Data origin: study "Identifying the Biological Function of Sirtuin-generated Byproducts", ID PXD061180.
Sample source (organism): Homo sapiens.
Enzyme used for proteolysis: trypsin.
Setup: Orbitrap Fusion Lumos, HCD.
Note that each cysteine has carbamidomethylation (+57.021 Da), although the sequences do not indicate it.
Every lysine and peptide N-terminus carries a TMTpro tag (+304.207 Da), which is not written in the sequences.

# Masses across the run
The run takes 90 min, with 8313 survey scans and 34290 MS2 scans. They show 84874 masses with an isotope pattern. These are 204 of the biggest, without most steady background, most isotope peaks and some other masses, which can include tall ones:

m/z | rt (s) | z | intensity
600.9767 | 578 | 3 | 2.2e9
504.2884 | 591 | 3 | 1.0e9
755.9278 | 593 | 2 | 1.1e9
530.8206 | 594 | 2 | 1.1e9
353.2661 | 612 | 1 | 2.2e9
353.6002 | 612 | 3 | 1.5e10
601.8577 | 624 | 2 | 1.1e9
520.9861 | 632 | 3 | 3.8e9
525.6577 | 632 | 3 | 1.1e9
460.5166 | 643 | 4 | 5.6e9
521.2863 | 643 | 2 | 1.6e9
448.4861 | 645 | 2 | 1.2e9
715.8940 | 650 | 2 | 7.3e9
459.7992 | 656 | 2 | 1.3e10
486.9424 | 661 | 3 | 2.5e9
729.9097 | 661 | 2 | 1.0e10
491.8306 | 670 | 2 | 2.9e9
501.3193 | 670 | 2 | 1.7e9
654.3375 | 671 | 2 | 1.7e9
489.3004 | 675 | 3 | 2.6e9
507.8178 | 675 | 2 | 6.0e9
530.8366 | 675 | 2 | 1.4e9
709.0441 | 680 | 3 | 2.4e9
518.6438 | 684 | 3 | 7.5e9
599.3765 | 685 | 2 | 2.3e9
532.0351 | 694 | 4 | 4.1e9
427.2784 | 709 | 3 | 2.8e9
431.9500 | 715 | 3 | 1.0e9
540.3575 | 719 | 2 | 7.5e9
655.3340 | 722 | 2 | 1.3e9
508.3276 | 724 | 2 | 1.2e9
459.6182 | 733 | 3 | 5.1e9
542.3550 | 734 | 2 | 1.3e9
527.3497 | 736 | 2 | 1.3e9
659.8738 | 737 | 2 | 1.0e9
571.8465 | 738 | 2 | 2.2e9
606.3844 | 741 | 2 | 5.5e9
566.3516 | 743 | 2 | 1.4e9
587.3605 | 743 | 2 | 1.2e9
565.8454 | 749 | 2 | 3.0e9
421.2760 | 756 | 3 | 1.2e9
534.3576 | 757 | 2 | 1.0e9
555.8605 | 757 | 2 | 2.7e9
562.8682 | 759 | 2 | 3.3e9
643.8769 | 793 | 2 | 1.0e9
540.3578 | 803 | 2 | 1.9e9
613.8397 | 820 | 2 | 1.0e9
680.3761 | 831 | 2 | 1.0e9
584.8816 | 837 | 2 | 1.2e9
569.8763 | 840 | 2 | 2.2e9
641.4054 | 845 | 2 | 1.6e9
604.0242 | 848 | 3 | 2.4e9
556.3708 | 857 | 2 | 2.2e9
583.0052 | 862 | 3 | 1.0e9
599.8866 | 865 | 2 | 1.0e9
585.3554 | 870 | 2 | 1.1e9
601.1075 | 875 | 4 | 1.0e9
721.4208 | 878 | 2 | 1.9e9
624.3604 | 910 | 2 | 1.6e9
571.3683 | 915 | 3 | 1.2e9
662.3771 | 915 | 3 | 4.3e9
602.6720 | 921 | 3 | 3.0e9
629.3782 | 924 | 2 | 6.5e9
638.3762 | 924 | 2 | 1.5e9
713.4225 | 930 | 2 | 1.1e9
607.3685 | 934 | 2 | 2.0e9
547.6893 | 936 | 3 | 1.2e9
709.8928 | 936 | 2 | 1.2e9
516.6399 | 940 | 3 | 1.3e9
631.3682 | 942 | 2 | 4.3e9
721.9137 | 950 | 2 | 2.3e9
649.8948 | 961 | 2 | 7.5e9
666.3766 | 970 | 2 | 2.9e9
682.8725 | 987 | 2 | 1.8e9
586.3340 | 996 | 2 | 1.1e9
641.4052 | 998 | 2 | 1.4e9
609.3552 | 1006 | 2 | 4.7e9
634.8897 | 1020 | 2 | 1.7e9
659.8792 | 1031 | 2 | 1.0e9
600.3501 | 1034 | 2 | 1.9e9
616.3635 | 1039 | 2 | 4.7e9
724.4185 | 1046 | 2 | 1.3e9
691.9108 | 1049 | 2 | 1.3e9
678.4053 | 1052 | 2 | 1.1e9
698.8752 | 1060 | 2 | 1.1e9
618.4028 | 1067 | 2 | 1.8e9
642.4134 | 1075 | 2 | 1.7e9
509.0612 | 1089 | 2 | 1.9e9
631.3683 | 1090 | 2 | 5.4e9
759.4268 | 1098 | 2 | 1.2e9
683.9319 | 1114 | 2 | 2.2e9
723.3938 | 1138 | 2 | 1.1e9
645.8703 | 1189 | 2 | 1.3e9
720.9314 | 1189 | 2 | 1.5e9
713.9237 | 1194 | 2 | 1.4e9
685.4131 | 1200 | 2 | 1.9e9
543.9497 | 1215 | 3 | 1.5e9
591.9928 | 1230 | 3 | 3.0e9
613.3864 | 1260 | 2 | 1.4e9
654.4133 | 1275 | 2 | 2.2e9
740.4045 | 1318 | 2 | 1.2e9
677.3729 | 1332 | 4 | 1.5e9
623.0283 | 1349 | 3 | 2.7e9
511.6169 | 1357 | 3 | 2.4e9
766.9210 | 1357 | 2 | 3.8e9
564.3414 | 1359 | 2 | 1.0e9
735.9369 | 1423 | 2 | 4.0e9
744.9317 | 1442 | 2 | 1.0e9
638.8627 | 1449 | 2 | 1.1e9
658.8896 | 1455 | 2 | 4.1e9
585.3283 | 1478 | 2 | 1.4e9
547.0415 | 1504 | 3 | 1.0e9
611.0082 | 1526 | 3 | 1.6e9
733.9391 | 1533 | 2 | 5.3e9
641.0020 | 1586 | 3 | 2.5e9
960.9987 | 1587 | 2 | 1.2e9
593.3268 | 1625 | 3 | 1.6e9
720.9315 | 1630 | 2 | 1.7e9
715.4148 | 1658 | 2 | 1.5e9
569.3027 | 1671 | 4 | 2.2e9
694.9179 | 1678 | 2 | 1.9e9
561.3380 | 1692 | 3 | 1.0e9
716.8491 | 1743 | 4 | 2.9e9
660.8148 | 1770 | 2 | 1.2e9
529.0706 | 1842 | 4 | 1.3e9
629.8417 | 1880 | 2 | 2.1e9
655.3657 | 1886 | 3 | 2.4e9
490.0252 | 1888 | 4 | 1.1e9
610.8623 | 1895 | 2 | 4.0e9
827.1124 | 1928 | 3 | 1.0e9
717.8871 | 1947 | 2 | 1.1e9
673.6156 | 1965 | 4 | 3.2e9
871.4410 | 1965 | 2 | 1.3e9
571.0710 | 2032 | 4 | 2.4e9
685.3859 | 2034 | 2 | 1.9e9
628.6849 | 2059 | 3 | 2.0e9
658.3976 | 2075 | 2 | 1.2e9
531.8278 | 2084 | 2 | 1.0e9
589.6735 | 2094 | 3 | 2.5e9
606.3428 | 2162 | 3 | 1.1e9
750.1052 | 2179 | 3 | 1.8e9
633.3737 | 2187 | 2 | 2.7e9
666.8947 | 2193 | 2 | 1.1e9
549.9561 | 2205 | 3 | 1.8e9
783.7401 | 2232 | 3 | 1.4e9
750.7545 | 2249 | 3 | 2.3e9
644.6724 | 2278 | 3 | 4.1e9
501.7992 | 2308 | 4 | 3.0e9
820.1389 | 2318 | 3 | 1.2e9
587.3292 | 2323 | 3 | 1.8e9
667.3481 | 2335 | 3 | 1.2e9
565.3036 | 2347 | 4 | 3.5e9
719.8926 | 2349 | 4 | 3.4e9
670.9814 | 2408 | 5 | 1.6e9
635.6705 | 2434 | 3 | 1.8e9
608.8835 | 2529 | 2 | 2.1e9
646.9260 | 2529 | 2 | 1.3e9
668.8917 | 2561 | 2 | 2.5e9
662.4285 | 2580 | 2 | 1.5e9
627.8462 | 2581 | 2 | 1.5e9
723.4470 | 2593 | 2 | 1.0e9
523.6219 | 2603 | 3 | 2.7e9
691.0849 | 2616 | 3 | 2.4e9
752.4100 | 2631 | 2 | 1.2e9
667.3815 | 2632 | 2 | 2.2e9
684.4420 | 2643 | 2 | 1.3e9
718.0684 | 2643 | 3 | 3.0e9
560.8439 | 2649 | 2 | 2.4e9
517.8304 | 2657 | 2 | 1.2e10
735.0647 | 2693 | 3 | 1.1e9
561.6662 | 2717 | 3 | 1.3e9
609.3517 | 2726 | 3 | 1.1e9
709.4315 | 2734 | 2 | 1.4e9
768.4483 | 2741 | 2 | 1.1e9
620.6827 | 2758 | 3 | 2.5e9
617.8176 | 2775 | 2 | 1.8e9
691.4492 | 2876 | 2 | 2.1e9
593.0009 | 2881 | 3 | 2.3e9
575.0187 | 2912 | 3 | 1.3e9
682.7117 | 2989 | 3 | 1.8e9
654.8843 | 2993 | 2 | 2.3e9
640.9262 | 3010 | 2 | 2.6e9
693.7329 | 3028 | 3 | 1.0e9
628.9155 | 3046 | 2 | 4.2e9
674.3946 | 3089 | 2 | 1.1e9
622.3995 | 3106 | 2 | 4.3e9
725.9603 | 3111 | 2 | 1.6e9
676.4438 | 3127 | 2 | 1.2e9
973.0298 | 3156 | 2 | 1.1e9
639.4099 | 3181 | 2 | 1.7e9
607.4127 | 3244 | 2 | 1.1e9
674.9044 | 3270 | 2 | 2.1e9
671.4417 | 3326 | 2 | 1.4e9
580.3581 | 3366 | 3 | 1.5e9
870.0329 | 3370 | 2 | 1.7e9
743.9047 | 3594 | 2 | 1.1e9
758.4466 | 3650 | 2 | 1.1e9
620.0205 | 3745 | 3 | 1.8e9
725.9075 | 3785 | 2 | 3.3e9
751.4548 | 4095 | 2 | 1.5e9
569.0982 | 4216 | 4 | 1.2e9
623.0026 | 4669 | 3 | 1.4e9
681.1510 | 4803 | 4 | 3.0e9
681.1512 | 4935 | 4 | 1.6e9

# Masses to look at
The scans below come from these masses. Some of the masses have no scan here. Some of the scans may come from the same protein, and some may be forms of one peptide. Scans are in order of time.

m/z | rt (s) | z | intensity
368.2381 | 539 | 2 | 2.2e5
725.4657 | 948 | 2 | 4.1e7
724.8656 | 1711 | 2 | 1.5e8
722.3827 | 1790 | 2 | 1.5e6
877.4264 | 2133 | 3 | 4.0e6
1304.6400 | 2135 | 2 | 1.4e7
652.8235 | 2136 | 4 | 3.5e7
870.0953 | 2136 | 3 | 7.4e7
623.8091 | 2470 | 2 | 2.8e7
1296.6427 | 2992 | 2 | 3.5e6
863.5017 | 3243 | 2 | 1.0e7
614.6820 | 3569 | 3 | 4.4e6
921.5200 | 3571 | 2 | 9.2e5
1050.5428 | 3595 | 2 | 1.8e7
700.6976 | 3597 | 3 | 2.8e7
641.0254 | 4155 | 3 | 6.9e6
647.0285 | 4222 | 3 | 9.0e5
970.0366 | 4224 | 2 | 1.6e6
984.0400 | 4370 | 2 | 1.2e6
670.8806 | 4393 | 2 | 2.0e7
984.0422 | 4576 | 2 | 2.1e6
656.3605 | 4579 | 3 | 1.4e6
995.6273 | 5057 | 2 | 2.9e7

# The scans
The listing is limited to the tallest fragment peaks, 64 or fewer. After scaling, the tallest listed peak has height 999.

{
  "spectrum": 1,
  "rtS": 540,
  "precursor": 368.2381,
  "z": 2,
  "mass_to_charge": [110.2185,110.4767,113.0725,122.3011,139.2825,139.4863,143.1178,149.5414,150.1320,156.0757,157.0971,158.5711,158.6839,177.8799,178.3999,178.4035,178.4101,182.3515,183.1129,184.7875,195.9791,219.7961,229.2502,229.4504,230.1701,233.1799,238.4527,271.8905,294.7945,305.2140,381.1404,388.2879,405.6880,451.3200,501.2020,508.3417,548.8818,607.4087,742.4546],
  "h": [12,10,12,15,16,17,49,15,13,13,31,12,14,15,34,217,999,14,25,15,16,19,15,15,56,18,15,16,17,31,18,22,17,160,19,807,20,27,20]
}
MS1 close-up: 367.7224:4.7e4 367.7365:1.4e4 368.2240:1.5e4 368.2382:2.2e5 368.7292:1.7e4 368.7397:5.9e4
Fragment annotation: -
Likeliest peptide: no peptide assigned

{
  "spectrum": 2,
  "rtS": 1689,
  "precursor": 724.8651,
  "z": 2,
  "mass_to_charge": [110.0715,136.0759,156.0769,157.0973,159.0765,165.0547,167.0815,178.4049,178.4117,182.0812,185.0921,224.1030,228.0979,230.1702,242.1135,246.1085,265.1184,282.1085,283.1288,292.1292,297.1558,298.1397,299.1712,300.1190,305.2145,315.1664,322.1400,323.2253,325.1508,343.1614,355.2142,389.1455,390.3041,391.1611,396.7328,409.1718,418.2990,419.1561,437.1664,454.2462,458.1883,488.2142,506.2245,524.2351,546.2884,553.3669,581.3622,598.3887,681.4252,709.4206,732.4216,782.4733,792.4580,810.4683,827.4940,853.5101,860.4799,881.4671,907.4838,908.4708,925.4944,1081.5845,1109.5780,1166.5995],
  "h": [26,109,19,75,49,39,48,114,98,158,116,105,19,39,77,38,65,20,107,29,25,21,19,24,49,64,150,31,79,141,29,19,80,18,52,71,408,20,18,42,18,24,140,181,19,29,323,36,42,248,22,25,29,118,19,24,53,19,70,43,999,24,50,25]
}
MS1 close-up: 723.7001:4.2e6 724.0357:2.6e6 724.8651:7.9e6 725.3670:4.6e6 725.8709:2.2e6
Fragment annotation: imm. Y at 136.0759, internal PS-CO at 157.0973, internal GT at 159.0765, internal PS-H2O at 167.0815, y1 at 182.0812, internal PS at 185.0921, internal PSG-H2O at 224.1030, internal SGT-H2O at 228.0979, internal PSG at 242.1135, internal SGT at 246.1085, y2-H2O at 265.1184, internal DPS-H2O at 282.1085, y2 at 283.1288, internal YQ at 292.1292, internal DPS at 300.1190, cleaved tag at 305.2145, y3-H2O at 322.1400, internal PSGT at 343.1614, a1 at 390.3041, y4-H2O at 409.1718, b1 at 418.2990, y5-H2O at 506.2245, y5 at 524.2351, a2 at 553.3669, b2 at 581.3622, a3 at 681.4252, b3 at 709.4206, a4 at 782.4733, b4-H2O at 792.4580, b4 at 810.4683, b5-H2O at 907.4838, b5-NH3 at 908.4708, b5 at 925.4944, a7 at 1081.5845, b7 at 1109.5780, b8 at 1166.5995
Likeliest peptide: LYQTDPSGTY
ID confidence: 99%
Runners-up: nothing close
Source protein: Proteasome subunit alpha type-7 (PSMA7, O14818) (or a close relative)

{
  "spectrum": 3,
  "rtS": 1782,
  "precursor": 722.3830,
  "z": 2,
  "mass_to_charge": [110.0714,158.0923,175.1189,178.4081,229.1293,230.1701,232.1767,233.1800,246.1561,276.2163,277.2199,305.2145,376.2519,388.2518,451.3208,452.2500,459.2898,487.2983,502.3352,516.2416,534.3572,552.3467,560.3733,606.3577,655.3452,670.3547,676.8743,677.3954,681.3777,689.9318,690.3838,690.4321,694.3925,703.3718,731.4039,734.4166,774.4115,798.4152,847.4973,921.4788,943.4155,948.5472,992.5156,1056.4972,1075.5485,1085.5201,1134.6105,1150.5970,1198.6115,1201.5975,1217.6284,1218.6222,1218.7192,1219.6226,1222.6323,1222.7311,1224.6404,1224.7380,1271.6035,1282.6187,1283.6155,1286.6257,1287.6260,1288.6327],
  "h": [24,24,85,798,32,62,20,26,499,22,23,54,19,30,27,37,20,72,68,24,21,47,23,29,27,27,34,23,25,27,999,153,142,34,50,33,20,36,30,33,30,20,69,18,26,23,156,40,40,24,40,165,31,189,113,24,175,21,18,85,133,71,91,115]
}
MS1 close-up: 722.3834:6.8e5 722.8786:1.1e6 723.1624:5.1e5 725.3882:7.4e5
Fragment annotation: y1-NH3 at 158.0923, y1 at 175.1189, y2-NH3 at 229.1293, y2 at 246.1561, cleaved tag at 305.2145, b1 at 452.2500, b2-CH4SO at 459.2898, y5-NH3 at 516.2416, b3-CH4SO at 606.3577, b3 at 670.3547, b4-CH4SO at 677.3954, precursor-CH4SO 2+ at 690.3838, y7 at 703.3718, b5-CH4SO at 734.4166, y8 at 774.4115, b5 at 798.4152, b6-CH4SO at 847.4973, y9 at 921.4788, b7-CH4SO at 948.5472, y10 at 992.5156, b9-CH4SO at 1134.6105, b9 at 1198.6115
Likeliest peptide: M(ox)AFAGLTADAR
ID confidence: 99%
Runners-up: nothing close
Source protein: Proteasome subunit alpha type-7 (PSMA7, O14818) (or a close relative)

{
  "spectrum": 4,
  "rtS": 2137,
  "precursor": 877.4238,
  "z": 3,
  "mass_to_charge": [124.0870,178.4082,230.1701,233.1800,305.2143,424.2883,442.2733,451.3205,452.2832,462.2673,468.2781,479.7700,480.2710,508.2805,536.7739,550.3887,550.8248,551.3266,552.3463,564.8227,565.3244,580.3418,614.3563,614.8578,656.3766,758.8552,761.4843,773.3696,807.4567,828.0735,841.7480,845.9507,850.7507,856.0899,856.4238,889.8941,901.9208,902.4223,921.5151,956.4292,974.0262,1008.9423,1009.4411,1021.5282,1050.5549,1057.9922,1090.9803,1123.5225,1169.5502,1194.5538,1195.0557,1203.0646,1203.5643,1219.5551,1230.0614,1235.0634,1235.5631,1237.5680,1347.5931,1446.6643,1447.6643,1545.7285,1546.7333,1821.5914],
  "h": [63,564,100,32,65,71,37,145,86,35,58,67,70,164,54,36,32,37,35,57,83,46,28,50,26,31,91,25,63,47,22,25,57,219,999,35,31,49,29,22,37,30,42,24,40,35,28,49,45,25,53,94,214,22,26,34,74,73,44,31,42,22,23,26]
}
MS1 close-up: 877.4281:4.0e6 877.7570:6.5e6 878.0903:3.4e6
Fragment annotation: cleaved tag at 305.2143, a1 at 424.2883, y1 at 451.3205, b1 at 452.2832, y6 2+ at 536.7739, y2 at 550.3887, a2 at 552.3463, b2 at 580.3418, y4 at 761.4843, y10 2+ at 773.3696, precursor-CH4SO 3+ at 856.0899, y12 2+ at 901.9208, y12 2+ M+1 at 902.4223, y5 at 921.5151, b6-CH4SO at 1021.5282, y7-H2O at 1169.5502, y8 at 1347.5931, y9 at 1446.6643, y9 M+1 at 1447.6643, y10 at 1545.7285, y10 M+1 at 1546.7333
Likeliest peptide: FQM(ox)TQEVVCDECPNVK, carrying a sodium ion in place of a proton (+21.982 Da) at an undetermined site
ID confidence: 90%
Runners-up: nothing close
Source protein: DnaJ homolog subfamily B member 11 (DNAJB11, Q9UBS4)

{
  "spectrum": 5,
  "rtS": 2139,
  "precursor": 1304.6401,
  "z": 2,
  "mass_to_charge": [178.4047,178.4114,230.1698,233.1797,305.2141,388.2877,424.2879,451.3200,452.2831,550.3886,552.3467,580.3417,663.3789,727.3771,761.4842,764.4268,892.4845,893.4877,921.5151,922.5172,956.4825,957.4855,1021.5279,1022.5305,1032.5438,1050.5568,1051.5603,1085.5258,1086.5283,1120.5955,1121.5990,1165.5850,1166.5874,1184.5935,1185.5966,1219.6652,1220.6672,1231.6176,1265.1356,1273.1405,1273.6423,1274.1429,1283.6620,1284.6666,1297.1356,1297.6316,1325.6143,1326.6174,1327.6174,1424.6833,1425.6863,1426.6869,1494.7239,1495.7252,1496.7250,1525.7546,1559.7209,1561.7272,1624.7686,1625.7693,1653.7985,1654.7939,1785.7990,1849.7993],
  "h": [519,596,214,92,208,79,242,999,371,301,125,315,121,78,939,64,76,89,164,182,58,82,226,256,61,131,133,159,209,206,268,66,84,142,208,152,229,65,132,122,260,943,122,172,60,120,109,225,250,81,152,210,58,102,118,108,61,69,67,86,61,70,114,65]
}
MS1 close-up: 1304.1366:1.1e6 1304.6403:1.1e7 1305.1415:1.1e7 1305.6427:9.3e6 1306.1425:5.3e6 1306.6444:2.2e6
Against scan 4, the neutral mass is about 21.98 Da lighter. The peaks in common include that scan's b1, b2, y1, y2, y4 and y5. Shifted by that mass: scan 4's y8 to 1325.6143, y9 to 1424.6833.
Fragment annotation: cleaved tag at 305.2141, a1 at 424.2879, y1 at 451.3200, b1 at 452.2831, y2 at 550.3886, a2 at 552.3467, b2 at 580.3417, b3-CH4SO at 663.3789, b3 at 727.3771, y4 at 761.4842, b4-CH4SO at 764.4268, b5-CH4SO at 892.4845, y5 at 921.5151, y5 M+1 at 922.5172, b5 at 956.4825, b6-CH4SO at 1021.5279, b6-CH4SO M+1 at 1022.5305, y6-H2O at 1032.5438, y6 at 1050.5568, y6 M+1 at 1051.5603, b6 at 1085.5258, b6 M+1 at 1086.5283, b7-CH4SO at 1120.5955, b7-CH4SO M+1 at 1121.5990, y7 at 1165.5850, b7-H2O at 1166.5874, b7 at 1184.5935, b7 M+1 at 1185.5966, b8-CH4SO at 1219.6652, b8-CH4SO M+1 at 1220.6672, b8 at 1283.6620, b8 M+1 at 1284.6666, y8 at 1325.6143, y9 at 1424.6833, b9-H2O at 1425.6863, b9-H2O M+1 at 1426.6869, b10-CH4SO at 1494.7239, b10-CH4SO M+1 at 1495.7252, b10-CH4SO M+2 at 1496.7250
Likeliest peptide: FQM(ox)TQEVVCDECPNVK
ID confidence: 99%
Runners-up: nothing close
Source protein: DnaJ homolog subfamily B member 11 (DNAJB11, Q9UBS4)

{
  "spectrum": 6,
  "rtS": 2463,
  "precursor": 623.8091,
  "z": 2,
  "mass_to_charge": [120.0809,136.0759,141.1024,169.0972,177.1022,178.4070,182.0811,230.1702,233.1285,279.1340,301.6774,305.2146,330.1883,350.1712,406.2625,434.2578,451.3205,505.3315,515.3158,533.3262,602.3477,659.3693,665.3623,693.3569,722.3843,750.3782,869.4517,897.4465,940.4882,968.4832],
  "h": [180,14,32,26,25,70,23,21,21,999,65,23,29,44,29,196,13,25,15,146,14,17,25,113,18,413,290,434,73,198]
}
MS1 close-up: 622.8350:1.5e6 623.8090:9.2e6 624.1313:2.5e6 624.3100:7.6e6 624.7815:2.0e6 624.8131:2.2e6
Fragment annotation: imm. F at 120.0809, imm. Y at 136.0759, internal AP-CO at 141.1024, internal AP at 169.0972, y1 at 182.0811, y2 at 279.1340, cleaved tag at 305.2146, y3 at 350.1712, a1 at 406.2625, b1 at 434.2578, a2 at 505.3315, b2-H2O at 515.3158, b2 at 533.3262, a3 at 665.3623, b3 at 693.3569, a4 at 722.3843, b4 at 750.3782, a5 at 869.4517, b5 at 897.4465, a6 at 940.4882, b6 at 968.4832
Likeliest peptide: EVCGFAPY
ID confidence: 99%
Runners-up: nothing close
Source protein: Large ribosomal subunit protein eL36 (RPL36, Q9Y3U8)

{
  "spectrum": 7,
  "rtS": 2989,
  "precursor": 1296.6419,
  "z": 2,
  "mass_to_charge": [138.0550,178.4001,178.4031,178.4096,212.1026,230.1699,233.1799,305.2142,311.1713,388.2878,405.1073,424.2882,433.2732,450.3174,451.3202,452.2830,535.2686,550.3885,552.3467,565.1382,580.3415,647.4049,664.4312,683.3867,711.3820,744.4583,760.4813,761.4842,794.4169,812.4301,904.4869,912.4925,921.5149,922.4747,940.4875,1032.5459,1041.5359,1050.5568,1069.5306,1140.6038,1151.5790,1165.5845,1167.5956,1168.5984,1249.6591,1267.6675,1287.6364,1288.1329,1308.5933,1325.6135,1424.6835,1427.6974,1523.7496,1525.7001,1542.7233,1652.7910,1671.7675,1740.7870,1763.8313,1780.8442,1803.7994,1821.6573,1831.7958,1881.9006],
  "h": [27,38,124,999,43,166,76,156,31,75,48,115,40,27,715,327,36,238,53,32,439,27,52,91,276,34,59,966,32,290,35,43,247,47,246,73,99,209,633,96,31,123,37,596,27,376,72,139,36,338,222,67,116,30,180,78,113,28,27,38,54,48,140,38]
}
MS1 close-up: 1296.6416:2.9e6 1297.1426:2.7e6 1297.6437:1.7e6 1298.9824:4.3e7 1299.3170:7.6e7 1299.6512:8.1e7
Compared with scan 5, this peptide measures about 16.00 Da lighter. Recurring here: that scan's y1, y2, y4, y5, y6, y7, y8 and y9. Moved by the same mass: that scan's b3 to 711.3820, b5 to 940.4875, b6 to 1069.5306, b7 to 1168.5984, b8 to 1267.6675.
Fragment annotation: internal PN at 212.1026, cleaved tag at 305.2142, internal PNV at 311.1713, internal CDE at 405.1073, a1 at 424.2882, y1 at 451.3202, b1 at 452.2830, y2 at 550.3885, a2 at 552.3467, internal CDEC at 565.1382, b2 at 580.3415, y3-NH3 at 647.4049, y3 at 664.4312, a3 at 683.3867, b3 at 711.3820, y4-NH3 at 744.4583, y4 at 761.4842, b4-H2O at 794.4169, b4 at 812.4301, y5-NH3 at 904.4869, a5 at 912.4925, y5 at 921.5149, b5-H2O at 922.4747, b5 at 940.4875, y6-H2O at 1032.5459, a6 at 1041.5359, y6 at 1050.5568, b6 at 1069.5306, a7 at 1140.6038, b7-NH3 at 1151.5790, y7 at 1165.5845, b7 at 1168.5984, b8-H2O at 1249.6591, b8 at 1267.6675, precursor-H2O 2+ at 1287.6364, precursor-NH3 2+ at 1288.1329, y8-NH3 at 1308.5933, y8 at 1325.6135, y9 at 1424.6835, b9 at 1427.6974, y10 at 1523.7496, b10-NH3 at 1525.7001, b10 at 1542.7233, y11 at 1652.7910, b11 at 1671.7675, y12-NH3 at 1763.8313, y12 at 1780.8442, a12 at 1803.7994, b12 at 1831.7958, y13 at 1881.9006
Likeliest peptide: FQMTQEVVCDECPNVK
ID confidence: 99%
Runners-up: nothing close
Source protein: DnaJ homolog subfamily B member 11 (DNAJB11, Q9UBS4)

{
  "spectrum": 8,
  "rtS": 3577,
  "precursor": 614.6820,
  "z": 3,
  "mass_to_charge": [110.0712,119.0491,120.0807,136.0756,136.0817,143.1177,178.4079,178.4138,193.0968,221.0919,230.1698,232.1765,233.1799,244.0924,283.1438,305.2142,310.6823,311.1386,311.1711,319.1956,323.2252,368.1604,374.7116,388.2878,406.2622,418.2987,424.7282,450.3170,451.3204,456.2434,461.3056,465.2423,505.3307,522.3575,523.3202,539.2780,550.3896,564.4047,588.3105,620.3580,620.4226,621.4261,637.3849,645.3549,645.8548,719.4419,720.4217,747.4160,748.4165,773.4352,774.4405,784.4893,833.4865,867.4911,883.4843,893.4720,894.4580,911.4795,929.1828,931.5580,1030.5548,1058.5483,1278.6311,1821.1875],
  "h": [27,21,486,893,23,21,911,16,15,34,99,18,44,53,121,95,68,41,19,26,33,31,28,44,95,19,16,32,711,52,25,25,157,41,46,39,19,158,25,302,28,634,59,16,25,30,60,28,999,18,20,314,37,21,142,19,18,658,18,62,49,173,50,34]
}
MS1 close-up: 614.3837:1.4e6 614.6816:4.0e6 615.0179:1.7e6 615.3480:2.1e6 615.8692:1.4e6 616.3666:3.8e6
Fragment annotation: imm. F at 120.0807, imm. Y at 136.0756, internal YG-CO at 193.0968, internal YG at 221.0919, internal DQ at 244.0924, internal YF-CO at 283.1438, cleaved tag at 305.2142, internal YF at 311.1386, internal FYG at 368.1604, b1 at 406.2622, y1 at 451.3204, b2 at 505.3307, y2 at 564.4047, b3 at 620.3580, y3 at 621.4261, a4 at 720.4217, b4 at 748.4165, y4 at 784.4893, a5 at 883.4843, b5-H2O at 893.4720, b5-NH3 at 894.4580, b5 at 911.4795, y5 at 931.5580, a6 at 1030.5548, b6 at 1058.5483, b8 at 1278.6311
Likeliest peptide: TVDQYFYGIK
ID confidence: 99%
Runners-up: nothing close
Source protein: Lysosomal alpha-mannosidase (MAN2B1, O00754)

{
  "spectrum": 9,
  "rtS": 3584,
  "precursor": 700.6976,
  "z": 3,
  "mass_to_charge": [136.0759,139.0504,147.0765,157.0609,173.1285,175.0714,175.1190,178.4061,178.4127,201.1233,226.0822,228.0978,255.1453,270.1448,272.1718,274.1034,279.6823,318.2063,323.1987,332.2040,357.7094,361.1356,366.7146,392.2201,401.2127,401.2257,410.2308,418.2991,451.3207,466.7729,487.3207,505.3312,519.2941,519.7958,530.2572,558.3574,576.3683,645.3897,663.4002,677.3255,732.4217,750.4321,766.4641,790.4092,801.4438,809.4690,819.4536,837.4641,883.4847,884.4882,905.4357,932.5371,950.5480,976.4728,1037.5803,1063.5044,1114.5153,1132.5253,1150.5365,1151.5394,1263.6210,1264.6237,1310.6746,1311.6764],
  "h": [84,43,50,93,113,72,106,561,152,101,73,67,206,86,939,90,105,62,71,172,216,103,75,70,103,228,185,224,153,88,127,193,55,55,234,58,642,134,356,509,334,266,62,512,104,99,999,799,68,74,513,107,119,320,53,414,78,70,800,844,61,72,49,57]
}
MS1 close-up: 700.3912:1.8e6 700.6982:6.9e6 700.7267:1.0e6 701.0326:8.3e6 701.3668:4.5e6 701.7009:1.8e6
Fragment annotation: internal SS-CO at 147.0765, internal SS-H2O at 157.0609, internal SI-CO at 173.1285, internal SS at 175.0714, y1 at 175.1190, internal SI at 201.1233, y2-NH3 at 255.1453, y2 at 272.1718, internal SAD at 274.1034, internal SSAD at 361.1356, y3 at 401.2127, b1 at 418.2991, b2-H2O at 487.3207, b2 at 505.3312, y4 at 530.2572, b3-H2O at 558.3574, b3 at 576.3683, b4-H2O at 645.3897, b4 at 663.4002, y5 at 677.3255, b5-H2O at 732.4217, b5 at 750.4321, y6 at 790.4092, a6 at 809.4690, b6-H2O at 819.4536, b6 at 837.4641, y7 at 905.4357, b7-H2O at 932.5371, b7 at 950.5480, y8 at 976.4728, b8 at 1037.5803, y9 at 1063.5044, y10-H2O at 1132.5253, y10 at 1150.5365, y10 M+1 at 1151.5394, y11 at 1263.6210, y11 M+1 at 1264.6237, b11 at 1310.6746, b11 M+1 at 1311.6764
Likeliest peptide: LSASSSISSADLFEEPR
ID confidence: 99%
Runners-up: nothing close
Source protein: ADP-ribosylation factor GTPase-activating protein 3 (ARFGAP3, Q9NP61)

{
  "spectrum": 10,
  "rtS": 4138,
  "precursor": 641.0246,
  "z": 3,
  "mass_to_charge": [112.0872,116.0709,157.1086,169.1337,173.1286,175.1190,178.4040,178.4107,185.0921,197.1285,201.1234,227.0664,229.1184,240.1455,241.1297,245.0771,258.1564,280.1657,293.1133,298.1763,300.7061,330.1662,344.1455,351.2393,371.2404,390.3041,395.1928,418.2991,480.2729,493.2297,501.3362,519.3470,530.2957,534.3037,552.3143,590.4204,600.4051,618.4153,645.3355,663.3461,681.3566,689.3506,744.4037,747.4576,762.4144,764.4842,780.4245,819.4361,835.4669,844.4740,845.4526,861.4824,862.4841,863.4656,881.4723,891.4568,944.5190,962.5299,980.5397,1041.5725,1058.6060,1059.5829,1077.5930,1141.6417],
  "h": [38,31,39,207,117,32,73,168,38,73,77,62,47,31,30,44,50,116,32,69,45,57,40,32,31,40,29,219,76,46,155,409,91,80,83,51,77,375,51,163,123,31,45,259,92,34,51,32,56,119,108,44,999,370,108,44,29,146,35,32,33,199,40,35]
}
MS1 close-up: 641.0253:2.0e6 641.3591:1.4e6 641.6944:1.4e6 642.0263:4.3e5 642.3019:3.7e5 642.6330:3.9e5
Fragment annotation: imm. R-NH3 at 112.0872, y1-H2O at 157.1086, internal PV-CO at 169.1337, internal TV-CO at 173.1286, y1 at 175.1190, internal PV at 197.1285, internal TV at 201.1234, internal ED-H2O at 227.0664, internal VE at 229.1184, y2-H2O at 240.1455, y2-NH3 at 241.1297, internal ED at 245.0771, y2 at 258.1564, internal PVT-H2O at 280.1657, internal EY at 293.1133, internal PVT at 298.1763, internal TVE at 330.1662, internal VED at 344.1455, y3 at 371.2404, a1 at 390.3041, b1 at 418.2991, internal TVEY at 493.2297, b2-H2O at 501.3362, b2 at 519.3470, y9 2+ at 530.2957, y4 at 534.3037, a3 at 590.4204, b3-H2O at 600.4051, b3 at 618.4153, y5-H2O at 645.3355, y5 at 663.3461, internal PVTVEY at 689.3506, y6-H2O at 744.4037, b4 at 747.4576, y6 at 762.4144, b5-H2O at 844.4740, y7-H2O at 845.4526, b5 at 862.4841, y7 at 863.4656, y8-H2O at 944.5190, y8 at 962.5299, y9-H2O at 1041.5725, b7 at 1058.6060, y9 at 1059.5829, b8-H2O at 1141.6417
Likeliest peptide: LTVEDPVTVEYIT(-h2o)R
ID confidence: 90%
Runners-up: nothing close
Source protein: Proteasome subunit alpha type-7 (PSMA7, O14818) (or a close relative)

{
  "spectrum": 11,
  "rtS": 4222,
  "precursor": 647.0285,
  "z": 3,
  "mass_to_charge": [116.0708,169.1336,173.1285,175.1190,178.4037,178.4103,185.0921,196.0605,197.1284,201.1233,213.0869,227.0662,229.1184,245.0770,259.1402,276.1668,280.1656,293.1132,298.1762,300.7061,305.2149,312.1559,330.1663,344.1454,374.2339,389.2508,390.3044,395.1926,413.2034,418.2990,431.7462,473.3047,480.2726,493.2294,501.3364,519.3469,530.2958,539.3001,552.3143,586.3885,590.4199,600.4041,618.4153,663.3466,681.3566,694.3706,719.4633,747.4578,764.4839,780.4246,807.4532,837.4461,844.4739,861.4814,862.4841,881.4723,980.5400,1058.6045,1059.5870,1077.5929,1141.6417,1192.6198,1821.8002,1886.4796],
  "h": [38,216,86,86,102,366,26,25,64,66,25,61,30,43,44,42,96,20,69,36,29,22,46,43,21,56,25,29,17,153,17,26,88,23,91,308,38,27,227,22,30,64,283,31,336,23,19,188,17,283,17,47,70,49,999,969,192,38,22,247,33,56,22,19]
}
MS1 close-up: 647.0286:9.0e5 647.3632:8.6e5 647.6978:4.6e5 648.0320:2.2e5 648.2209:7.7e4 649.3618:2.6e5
Relative to scan 10, the neutral mass is about 18.01 Da heavier. The peaks in common include scan 10's b1, b2, b3, b4, b5, b7 and y1. Shifted by that mass: that scan's y2 to 276.1668, y3 to 389.2508, y4 to 552.3143, y5 to 681.3566, y6 to 780.4246.
Fragment annotation: internal PV-CO at 169.1336, internal TV-CO at 173.1285, y1 at 175.1190, internal DP-CO at 185.0921, internal PV at 197.1284, internal TV at 201.1233, internal DP at 213.0869, internal ED-H2O at 227.0662, internal VE at 229.1184, internal ED at 245.0770, y2-NH3 at 259.1402, y2 at 276.1668, internal PVT-H2O at 280.1656, internal EY at 293.1132, internal PVT at 298.1762, cleaved tag at 305.2149, internal DPV at 312.1559, internal TVE at 330.1663, internal VED at 344.1454, y3 at 389.2508, a1 at 390.3044, internal DPVT at 413.2034, b1 at 418.2990, internal TVEY at 493.2294, b2-H2O at 501.3364, b2 at 519.3469, y9-H2O 2+ at 530.2958, y9 2+ at 539.3001, y4 at 552.3143, a3 at 590.4199, b3-H2O at 600.4041, b3 at 618.4153, y5-H2O at 663.3466, y5 at 681.3566, a4 at 719.4633, b4 at 747.4578, y6 at 780.4246, b5-H2O at 844.4739, b5 at 862.4841, y7 at 881.4723, y8 at 980.5400, b7 at 1058.6045, y9-H2O at 1059.5870, y9 at 1077.5929, b8-H2O at 1141.6417, y10 at 1192.6198
Likeliest peptide: LTVEDPVTVEYITR
ID confidence: 99%
Runners-up: nothing close
Source protein: Proteasome subunit alpha type-7 (PSMA7, O14818) (or a close relative)

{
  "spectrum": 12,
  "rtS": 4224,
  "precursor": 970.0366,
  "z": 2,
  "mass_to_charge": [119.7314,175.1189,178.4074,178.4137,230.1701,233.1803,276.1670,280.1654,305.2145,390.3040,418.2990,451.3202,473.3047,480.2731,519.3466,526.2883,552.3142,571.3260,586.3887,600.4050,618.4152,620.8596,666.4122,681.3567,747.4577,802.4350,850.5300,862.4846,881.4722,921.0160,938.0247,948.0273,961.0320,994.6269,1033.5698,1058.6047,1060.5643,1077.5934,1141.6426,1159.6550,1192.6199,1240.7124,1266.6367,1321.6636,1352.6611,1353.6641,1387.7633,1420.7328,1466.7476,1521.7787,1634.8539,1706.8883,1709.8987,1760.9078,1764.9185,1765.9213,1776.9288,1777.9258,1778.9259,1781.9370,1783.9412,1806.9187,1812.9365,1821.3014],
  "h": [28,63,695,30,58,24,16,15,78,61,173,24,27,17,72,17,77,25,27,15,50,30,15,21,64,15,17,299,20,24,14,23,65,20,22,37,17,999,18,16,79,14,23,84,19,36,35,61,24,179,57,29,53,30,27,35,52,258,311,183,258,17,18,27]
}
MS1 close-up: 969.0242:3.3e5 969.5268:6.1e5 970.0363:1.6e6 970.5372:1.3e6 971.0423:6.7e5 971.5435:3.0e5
Same neutral mass as scan 11, at another charge and at about the same time. Shared peaks include that scan's b7, y1, y2, y4, y5, y7, y9 and y10.
Fragment annotation: y1 at 175.1189, y2 at 276.1670, cleaved tag at 305.2145, a1 at 390.3040, b1 at 418.2990, b2 at 519.3466, internal PVTVE at 526.2883, y4 at 552.3142, b3-H2O at 600.4050, b3 at 618.4152, y5 at 681.3567, b4 at 747.4577, b5 at 862.4846, y7 at 881.4722, precursor-H2O 2+ at 961.0320, b7 at 1058.6047, y9-NH3 at 1060.5643, y9 at 1077.5934, b8-H2O at 1141.6426, b8 at 1159.6550, y10 at 1192.6199, b9-H2O at 1240.7124, y11 at 1321.6636, b10 at 1387.7633, y12 at 1420.7328, y13 at 1521.7787
Likeliest peptide: LTVEDPVTVEYITR
ID confidence: 99%
Runners-up: nothing close
Source protein: Proteasome subunit alpha type-7 (PSMA7, O14818) (or a close relative)

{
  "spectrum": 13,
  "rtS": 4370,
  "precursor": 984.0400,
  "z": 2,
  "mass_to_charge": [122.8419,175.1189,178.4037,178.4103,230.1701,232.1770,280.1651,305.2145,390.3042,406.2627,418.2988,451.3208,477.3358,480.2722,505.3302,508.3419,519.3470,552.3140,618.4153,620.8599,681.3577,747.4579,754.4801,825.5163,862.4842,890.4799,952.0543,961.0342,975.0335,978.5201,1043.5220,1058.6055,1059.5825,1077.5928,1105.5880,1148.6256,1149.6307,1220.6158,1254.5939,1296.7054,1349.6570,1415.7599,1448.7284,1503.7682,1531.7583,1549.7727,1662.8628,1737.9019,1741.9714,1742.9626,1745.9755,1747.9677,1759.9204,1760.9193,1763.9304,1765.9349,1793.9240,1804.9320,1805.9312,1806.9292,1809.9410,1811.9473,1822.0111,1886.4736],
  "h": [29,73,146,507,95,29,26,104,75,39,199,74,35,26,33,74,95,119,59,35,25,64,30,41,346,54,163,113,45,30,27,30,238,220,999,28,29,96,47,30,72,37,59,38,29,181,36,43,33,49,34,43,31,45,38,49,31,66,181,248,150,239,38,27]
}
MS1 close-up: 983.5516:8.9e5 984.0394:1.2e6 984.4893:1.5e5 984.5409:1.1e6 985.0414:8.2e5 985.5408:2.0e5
Compared with scan 11, the neutral mass is about 28.00 Da heavier. Shared peaks include scan 11's b2, b3, b4, b5, b7, y1, y4 and y5. Moved by the same mass: scan 11's y9 to 1105.5880, y10 to 1220.6158.
Fragment annotation: y1 at 175.1189, cleaved tag at 305.2145, a1 at 390.3042, b1 at 418.2988, b2 at 519.3470, y4 at 552.3140, b3 at 618.4153, y5 at 681.3577, b4 at 747.4579, b5 at 862.4842, precursor-H2O 2+ at 975.0335, b7 at 1058.6055, y9 at 1105.5880, y10 at 1220.6158, y11 at 1349.6570, b10 at 1415.7599, y12 at 1448.7284, y13-H2O at 1531.7583, y13 at 1549.7727
Likeliest peptide: LTVEDPVT(fo)VEYITR
ID confidence: 85%
Runners-up: other - 15%
Source protein: Proteasome subunit alpha type-7 (PSMA7, O14818) (or a close relative)

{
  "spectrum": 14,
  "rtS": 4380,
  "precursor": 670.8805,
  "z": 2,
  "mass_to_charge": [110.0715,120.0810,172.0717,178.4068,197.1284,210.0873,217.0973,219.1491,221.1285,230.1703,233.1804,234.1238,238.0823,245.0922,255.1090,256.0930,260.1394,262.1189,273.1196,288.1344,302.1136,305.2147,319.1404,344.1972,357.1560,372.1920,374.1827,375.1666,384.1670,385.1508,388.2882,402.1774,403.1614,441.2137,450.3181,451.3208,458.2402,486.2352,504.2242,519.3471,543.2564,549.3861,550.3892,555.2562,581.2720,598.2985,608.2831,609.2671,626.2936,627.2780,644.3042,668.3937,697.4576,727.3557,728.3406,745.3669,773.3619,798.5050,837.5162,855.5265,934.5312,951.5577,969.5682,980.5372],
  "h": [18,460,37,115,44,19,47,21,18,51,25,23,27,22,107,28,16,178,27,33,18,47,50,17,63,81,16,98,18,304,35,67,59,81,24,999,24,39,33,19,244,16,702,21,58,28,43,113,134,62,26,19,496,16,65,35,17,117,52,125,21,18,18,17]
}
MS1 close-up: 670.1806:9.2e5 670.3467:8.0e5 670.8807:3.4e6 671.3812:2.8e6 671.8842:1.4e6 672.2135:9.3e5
Fragment annotation: -
Likeliest peptide: not identified

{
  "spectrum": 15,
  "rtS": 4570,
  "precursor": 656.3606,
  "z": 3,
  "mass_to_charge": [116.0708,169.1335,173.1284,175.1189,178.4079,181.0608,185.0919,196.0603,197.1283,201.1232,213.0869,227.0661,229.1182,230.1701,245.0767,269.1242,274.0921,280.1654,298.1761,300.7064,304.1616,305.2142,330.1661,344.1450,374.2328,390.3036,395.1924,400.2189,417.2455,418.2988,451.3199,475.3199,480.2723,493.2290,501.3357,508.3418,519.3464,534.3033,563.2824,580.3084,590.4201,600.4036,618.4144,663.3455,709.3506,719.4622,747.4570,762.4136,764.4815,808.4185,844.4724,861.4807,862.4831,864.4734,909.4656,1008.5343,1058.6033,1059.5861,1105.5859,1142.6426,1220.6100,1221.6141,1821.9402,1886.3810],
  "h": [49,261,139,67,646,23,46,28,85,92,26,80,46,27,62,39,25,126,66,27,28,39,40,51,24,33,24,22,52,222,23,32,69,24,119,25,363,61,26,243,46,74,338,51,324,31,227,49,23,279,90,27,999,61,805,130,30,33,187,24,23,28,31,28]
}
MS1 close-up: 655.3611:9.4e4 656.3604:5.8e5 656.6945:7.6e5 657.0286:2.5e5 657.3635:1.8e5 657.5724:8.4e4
Same neutral mass as scan 13, in a different charge state, but 3 min later. A modification may sit on another residue here, which would move the fragments between the two sites. Shared peaks include scan 13's b2, b3, b4, b5, b7, y1, y9 and y10.
Fragment annotation: internal PV-CO at 169.1335, internal TV-CO at 173.1284, y1 at 175.1189, internal DP-CO at 185.0919, internal PV at 197.1283, internal TV at 201.1232, internal DP at 213.0869, internal ED-H2O at 227.0661, internal VE at 229.1182, internal ED at 245.0767, internal PVT-H2O at 280.1654, internal PVT at 298.1761, y2 at 304.1616, cleaved tag at 305.2142, internal TVE at 330.1661, internal VED at 344.1450, a1 at 390.3036, y3-NH3 at 400.2189, y3 at 417.2455, b1 at 418.2988, internal TVEY at 493.2290, b2-H2O at 501.3357, b2 at 519.3464, y4-NH3 at 563.2824, y4 at 580.3084, a3 at 590.4201, b3-H2O at 600.4036, b3 at 618.4144, y5 at 709.3506, a4 at 719.4622, b4 at 747.4570, y6 at 808.4185, b5-H2O at 844.4724, b5 at 862.4831, y7 at 909.4656, y8 at 1008.5343, b7 at 1058.6033, y9 at 1105.5859, y10 at 1220.6100, y10 M+1 at 1221.6141
Likeliest peptide: LTVEDPVTVEYIT(fo)R
ID confidence: 90%
Runners-up: nothing close
Source protein: Proteasome subunit alpha type-7 (PSMA7, O14818) (or a close relative)

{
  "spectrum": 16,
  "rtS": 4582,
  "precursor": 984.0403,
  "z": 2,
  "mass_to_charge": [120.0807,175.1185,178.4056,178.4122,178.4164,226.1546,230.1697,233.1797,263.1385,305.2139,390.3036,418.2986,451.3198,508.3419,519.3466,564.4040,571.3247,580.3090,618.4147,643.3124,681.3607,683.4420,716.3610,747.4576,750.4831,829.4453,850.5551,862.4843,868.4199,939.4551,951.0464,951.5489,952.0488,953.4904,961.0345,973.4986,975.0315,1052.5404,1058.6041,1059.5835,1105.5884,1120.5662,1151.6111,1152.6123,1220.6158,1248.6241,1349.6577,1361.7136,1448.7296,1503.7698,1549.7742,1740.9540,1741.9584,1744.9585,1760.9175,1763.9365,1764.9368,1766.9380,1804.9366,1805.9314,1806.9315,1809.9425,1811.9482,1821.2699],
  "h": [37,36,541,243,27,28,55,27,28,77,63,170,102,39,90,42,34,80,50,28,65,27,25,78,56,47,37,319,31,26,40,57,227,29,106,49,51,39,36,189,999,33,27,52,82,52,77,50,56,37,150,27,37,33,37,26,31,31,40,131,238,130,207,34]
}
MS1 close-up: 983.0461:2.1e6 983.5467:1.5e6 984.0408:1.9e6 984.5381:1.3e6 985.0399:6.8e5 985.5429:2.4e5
The same precursor as scan 13, but 4 min later. A modification may sit on another residue here, which would move the fragments between the two sites. The peaks in common include scan 13's b5, b7, y1, y9, y10, y11, y12 and y13.
Fragment annotation: y1 at 175.1185, cleaved tag at 305.2139, a1 at 390.3036, b1 at 418.2986, b2 at 519.3466, y4 at 580.3090, b3 at 618.4147, y12-NH3 2+ at 716.3610, b4 at 747.4576, b5 at 862.4843, precursor-H2O 2+ at 975.0315, b7 at 1058.6041, y9 at 1105.5884, y10 at 1220.6158, y11 at 1349.6577, y12 at 1448.7296, y13 at 1549.7742
Likeliest peptide: LTVEDPVTVEYIT(fo)R
ID confidence: 70%
Runners-up: LTVEDPVT(fo)VEYITR - 20%; other - 10%
Source protein: Proteasome subunit alpha type-7 (PSMA7, O14818) (or a close relative)

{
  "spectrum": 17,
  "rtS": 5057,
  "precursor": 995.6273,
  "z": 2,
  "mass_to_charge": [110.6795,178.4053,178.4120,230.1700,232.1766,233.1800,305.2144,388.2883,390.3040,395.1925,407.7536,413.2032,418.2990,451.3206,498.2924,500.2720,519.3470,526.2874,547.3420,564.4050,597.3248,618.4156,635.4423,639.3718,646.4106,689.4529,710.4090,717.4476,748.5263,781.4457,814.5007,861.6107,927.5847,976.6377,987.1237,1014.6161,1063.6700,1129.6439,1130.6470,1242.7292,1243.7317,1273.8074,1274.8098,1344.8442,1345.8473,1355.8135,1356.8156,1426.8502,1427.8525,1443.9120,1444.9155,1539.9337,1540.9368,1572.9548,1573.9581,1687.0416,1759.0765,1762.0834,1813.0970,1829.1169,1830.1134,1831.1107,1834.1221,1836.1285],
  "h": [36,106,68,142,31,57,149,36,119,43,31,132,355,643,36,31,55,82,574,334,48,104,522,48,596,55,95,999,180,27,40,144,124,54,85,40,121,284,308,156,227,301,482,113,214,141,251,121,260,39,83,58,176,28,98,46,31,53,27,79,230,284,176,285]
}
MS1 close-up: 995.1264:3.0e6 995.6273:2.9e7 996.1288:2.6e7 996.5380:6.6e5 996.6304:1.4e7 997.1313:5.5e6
Fragment annotation: cleaved tag at 305.2144, a1 at 390.3040, internal PISD at 413.2032, b1 at 418.2990, y1 at 451.3206, a2 at 519.3470, internal PISDI at 526.2874, b2 at 547.3420, y2 at 564.4050, a3 at 618.4156, y3 at 635.4423, internal PISDII at 639.3718, b3 at 646.4106, a4 at 689.4529, b4 at 717.4476, y4 at 748.5263, b5 at 814.5007, y5 at 861.6107, b6 at 927.5847, y6 at 976.6377, b7 at 1014.6161, y7 at 1063.6700, b8 at 1129.6439, b8 M+1 at 1130.6470, b9 at 1242.7292, b9 M+1 at 1243.7317, y9 at 1273.8074, y10 at 1344.8442, b10 at 1355.8135, b11 at 1426.8502, y11 at 1443.9120, b12 at 1539.9337, y12 at 1572.9548
Likeliest peptide: LEVAPISDIIAIK
ID confidence: 99%
Runners-up: nothing close
Source protein: Electron transfer flavoprotein subunit alpha, mitochondrial (ETFA, P13804)

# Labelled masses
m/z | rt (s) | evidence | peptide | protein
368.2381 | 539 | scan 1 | not assigned | -
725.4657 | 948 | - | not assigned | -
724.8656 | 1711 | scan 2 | LYQTDPSGTY | PSMA7 (or a close relative)
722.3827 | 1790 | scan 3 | M(ox)AFAGLTADAR | PSMA7 (or a close relative)
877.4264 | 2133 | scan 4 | FQM(ox)TQEVVCDECPNVK with a sodium ion in place of a proton (+21.982 Da) (unlocalised) | DNAJB11
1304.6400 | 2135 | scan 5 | FQM(ox)TQEVVCDECPNVK | DNAJB11
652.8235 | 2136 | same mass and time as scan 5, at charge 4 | FQM(ox)TQEVVCDECPNVK | DNAJB11
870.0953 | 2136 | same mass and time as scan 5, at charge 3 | FQM(ox)TQEVVCDECPNVK | DNAJB11
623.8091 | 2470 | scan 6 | EVCGFAPY | RPL36
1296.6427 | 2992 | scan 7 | FQMTQEVVCDECPNVK | DNAJB11
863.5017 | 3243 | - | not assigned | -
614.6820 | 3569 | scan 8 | TVDQYFYGIK | MAN2B1
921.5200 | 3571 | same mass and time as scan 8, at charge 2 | TVDQYFYGIK | MAN2B1
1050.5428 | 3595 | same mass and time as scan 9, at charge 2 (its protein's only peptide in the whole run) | LSASSSISSADLFEEPR | ARFGAP3 (rests on one peptide)
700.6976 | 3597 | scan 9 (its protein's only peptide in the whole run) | LSASSSISSADLFEEPR | ARFGAP3 (rests on one peptide)
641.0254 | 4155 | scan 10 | LTVEDPVTVEYIT(-h2o)R | PSMA7 (or a close relative)
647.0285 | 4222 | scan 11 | LTVEDPVTVEYITR | PSMA7 (or a close relative)
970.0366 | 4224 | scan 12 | LTVEDPVTVEYITR | PSMA7 (or a close relative)
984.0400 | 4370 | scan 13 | LTVEDPVT(fo)VEYITR | PSMA7 (or a close relative)
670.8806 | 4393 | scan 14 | not assigned | -
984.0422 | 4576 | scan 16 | LTVEDPVTVEYIT(fo)R (site uncertain) | PSMA7 (or a close relative)
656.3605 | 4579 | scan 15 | LTVEDPVTVEYIT(fo)R | PSMA7 (or a close relative)
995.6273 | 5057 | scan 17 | LEVAPISDIIAIK | ETFA

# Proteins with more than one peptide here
- Scans 2, 3, 10, 11, 12, 13, 15 and 16: 3 peptides of Proteasome subunit alpha type-7 (PSMA7, O14818). These scans cover residues 71-81, 96-109 and 144-153 of its 248 residues. Each could also come from a close relative.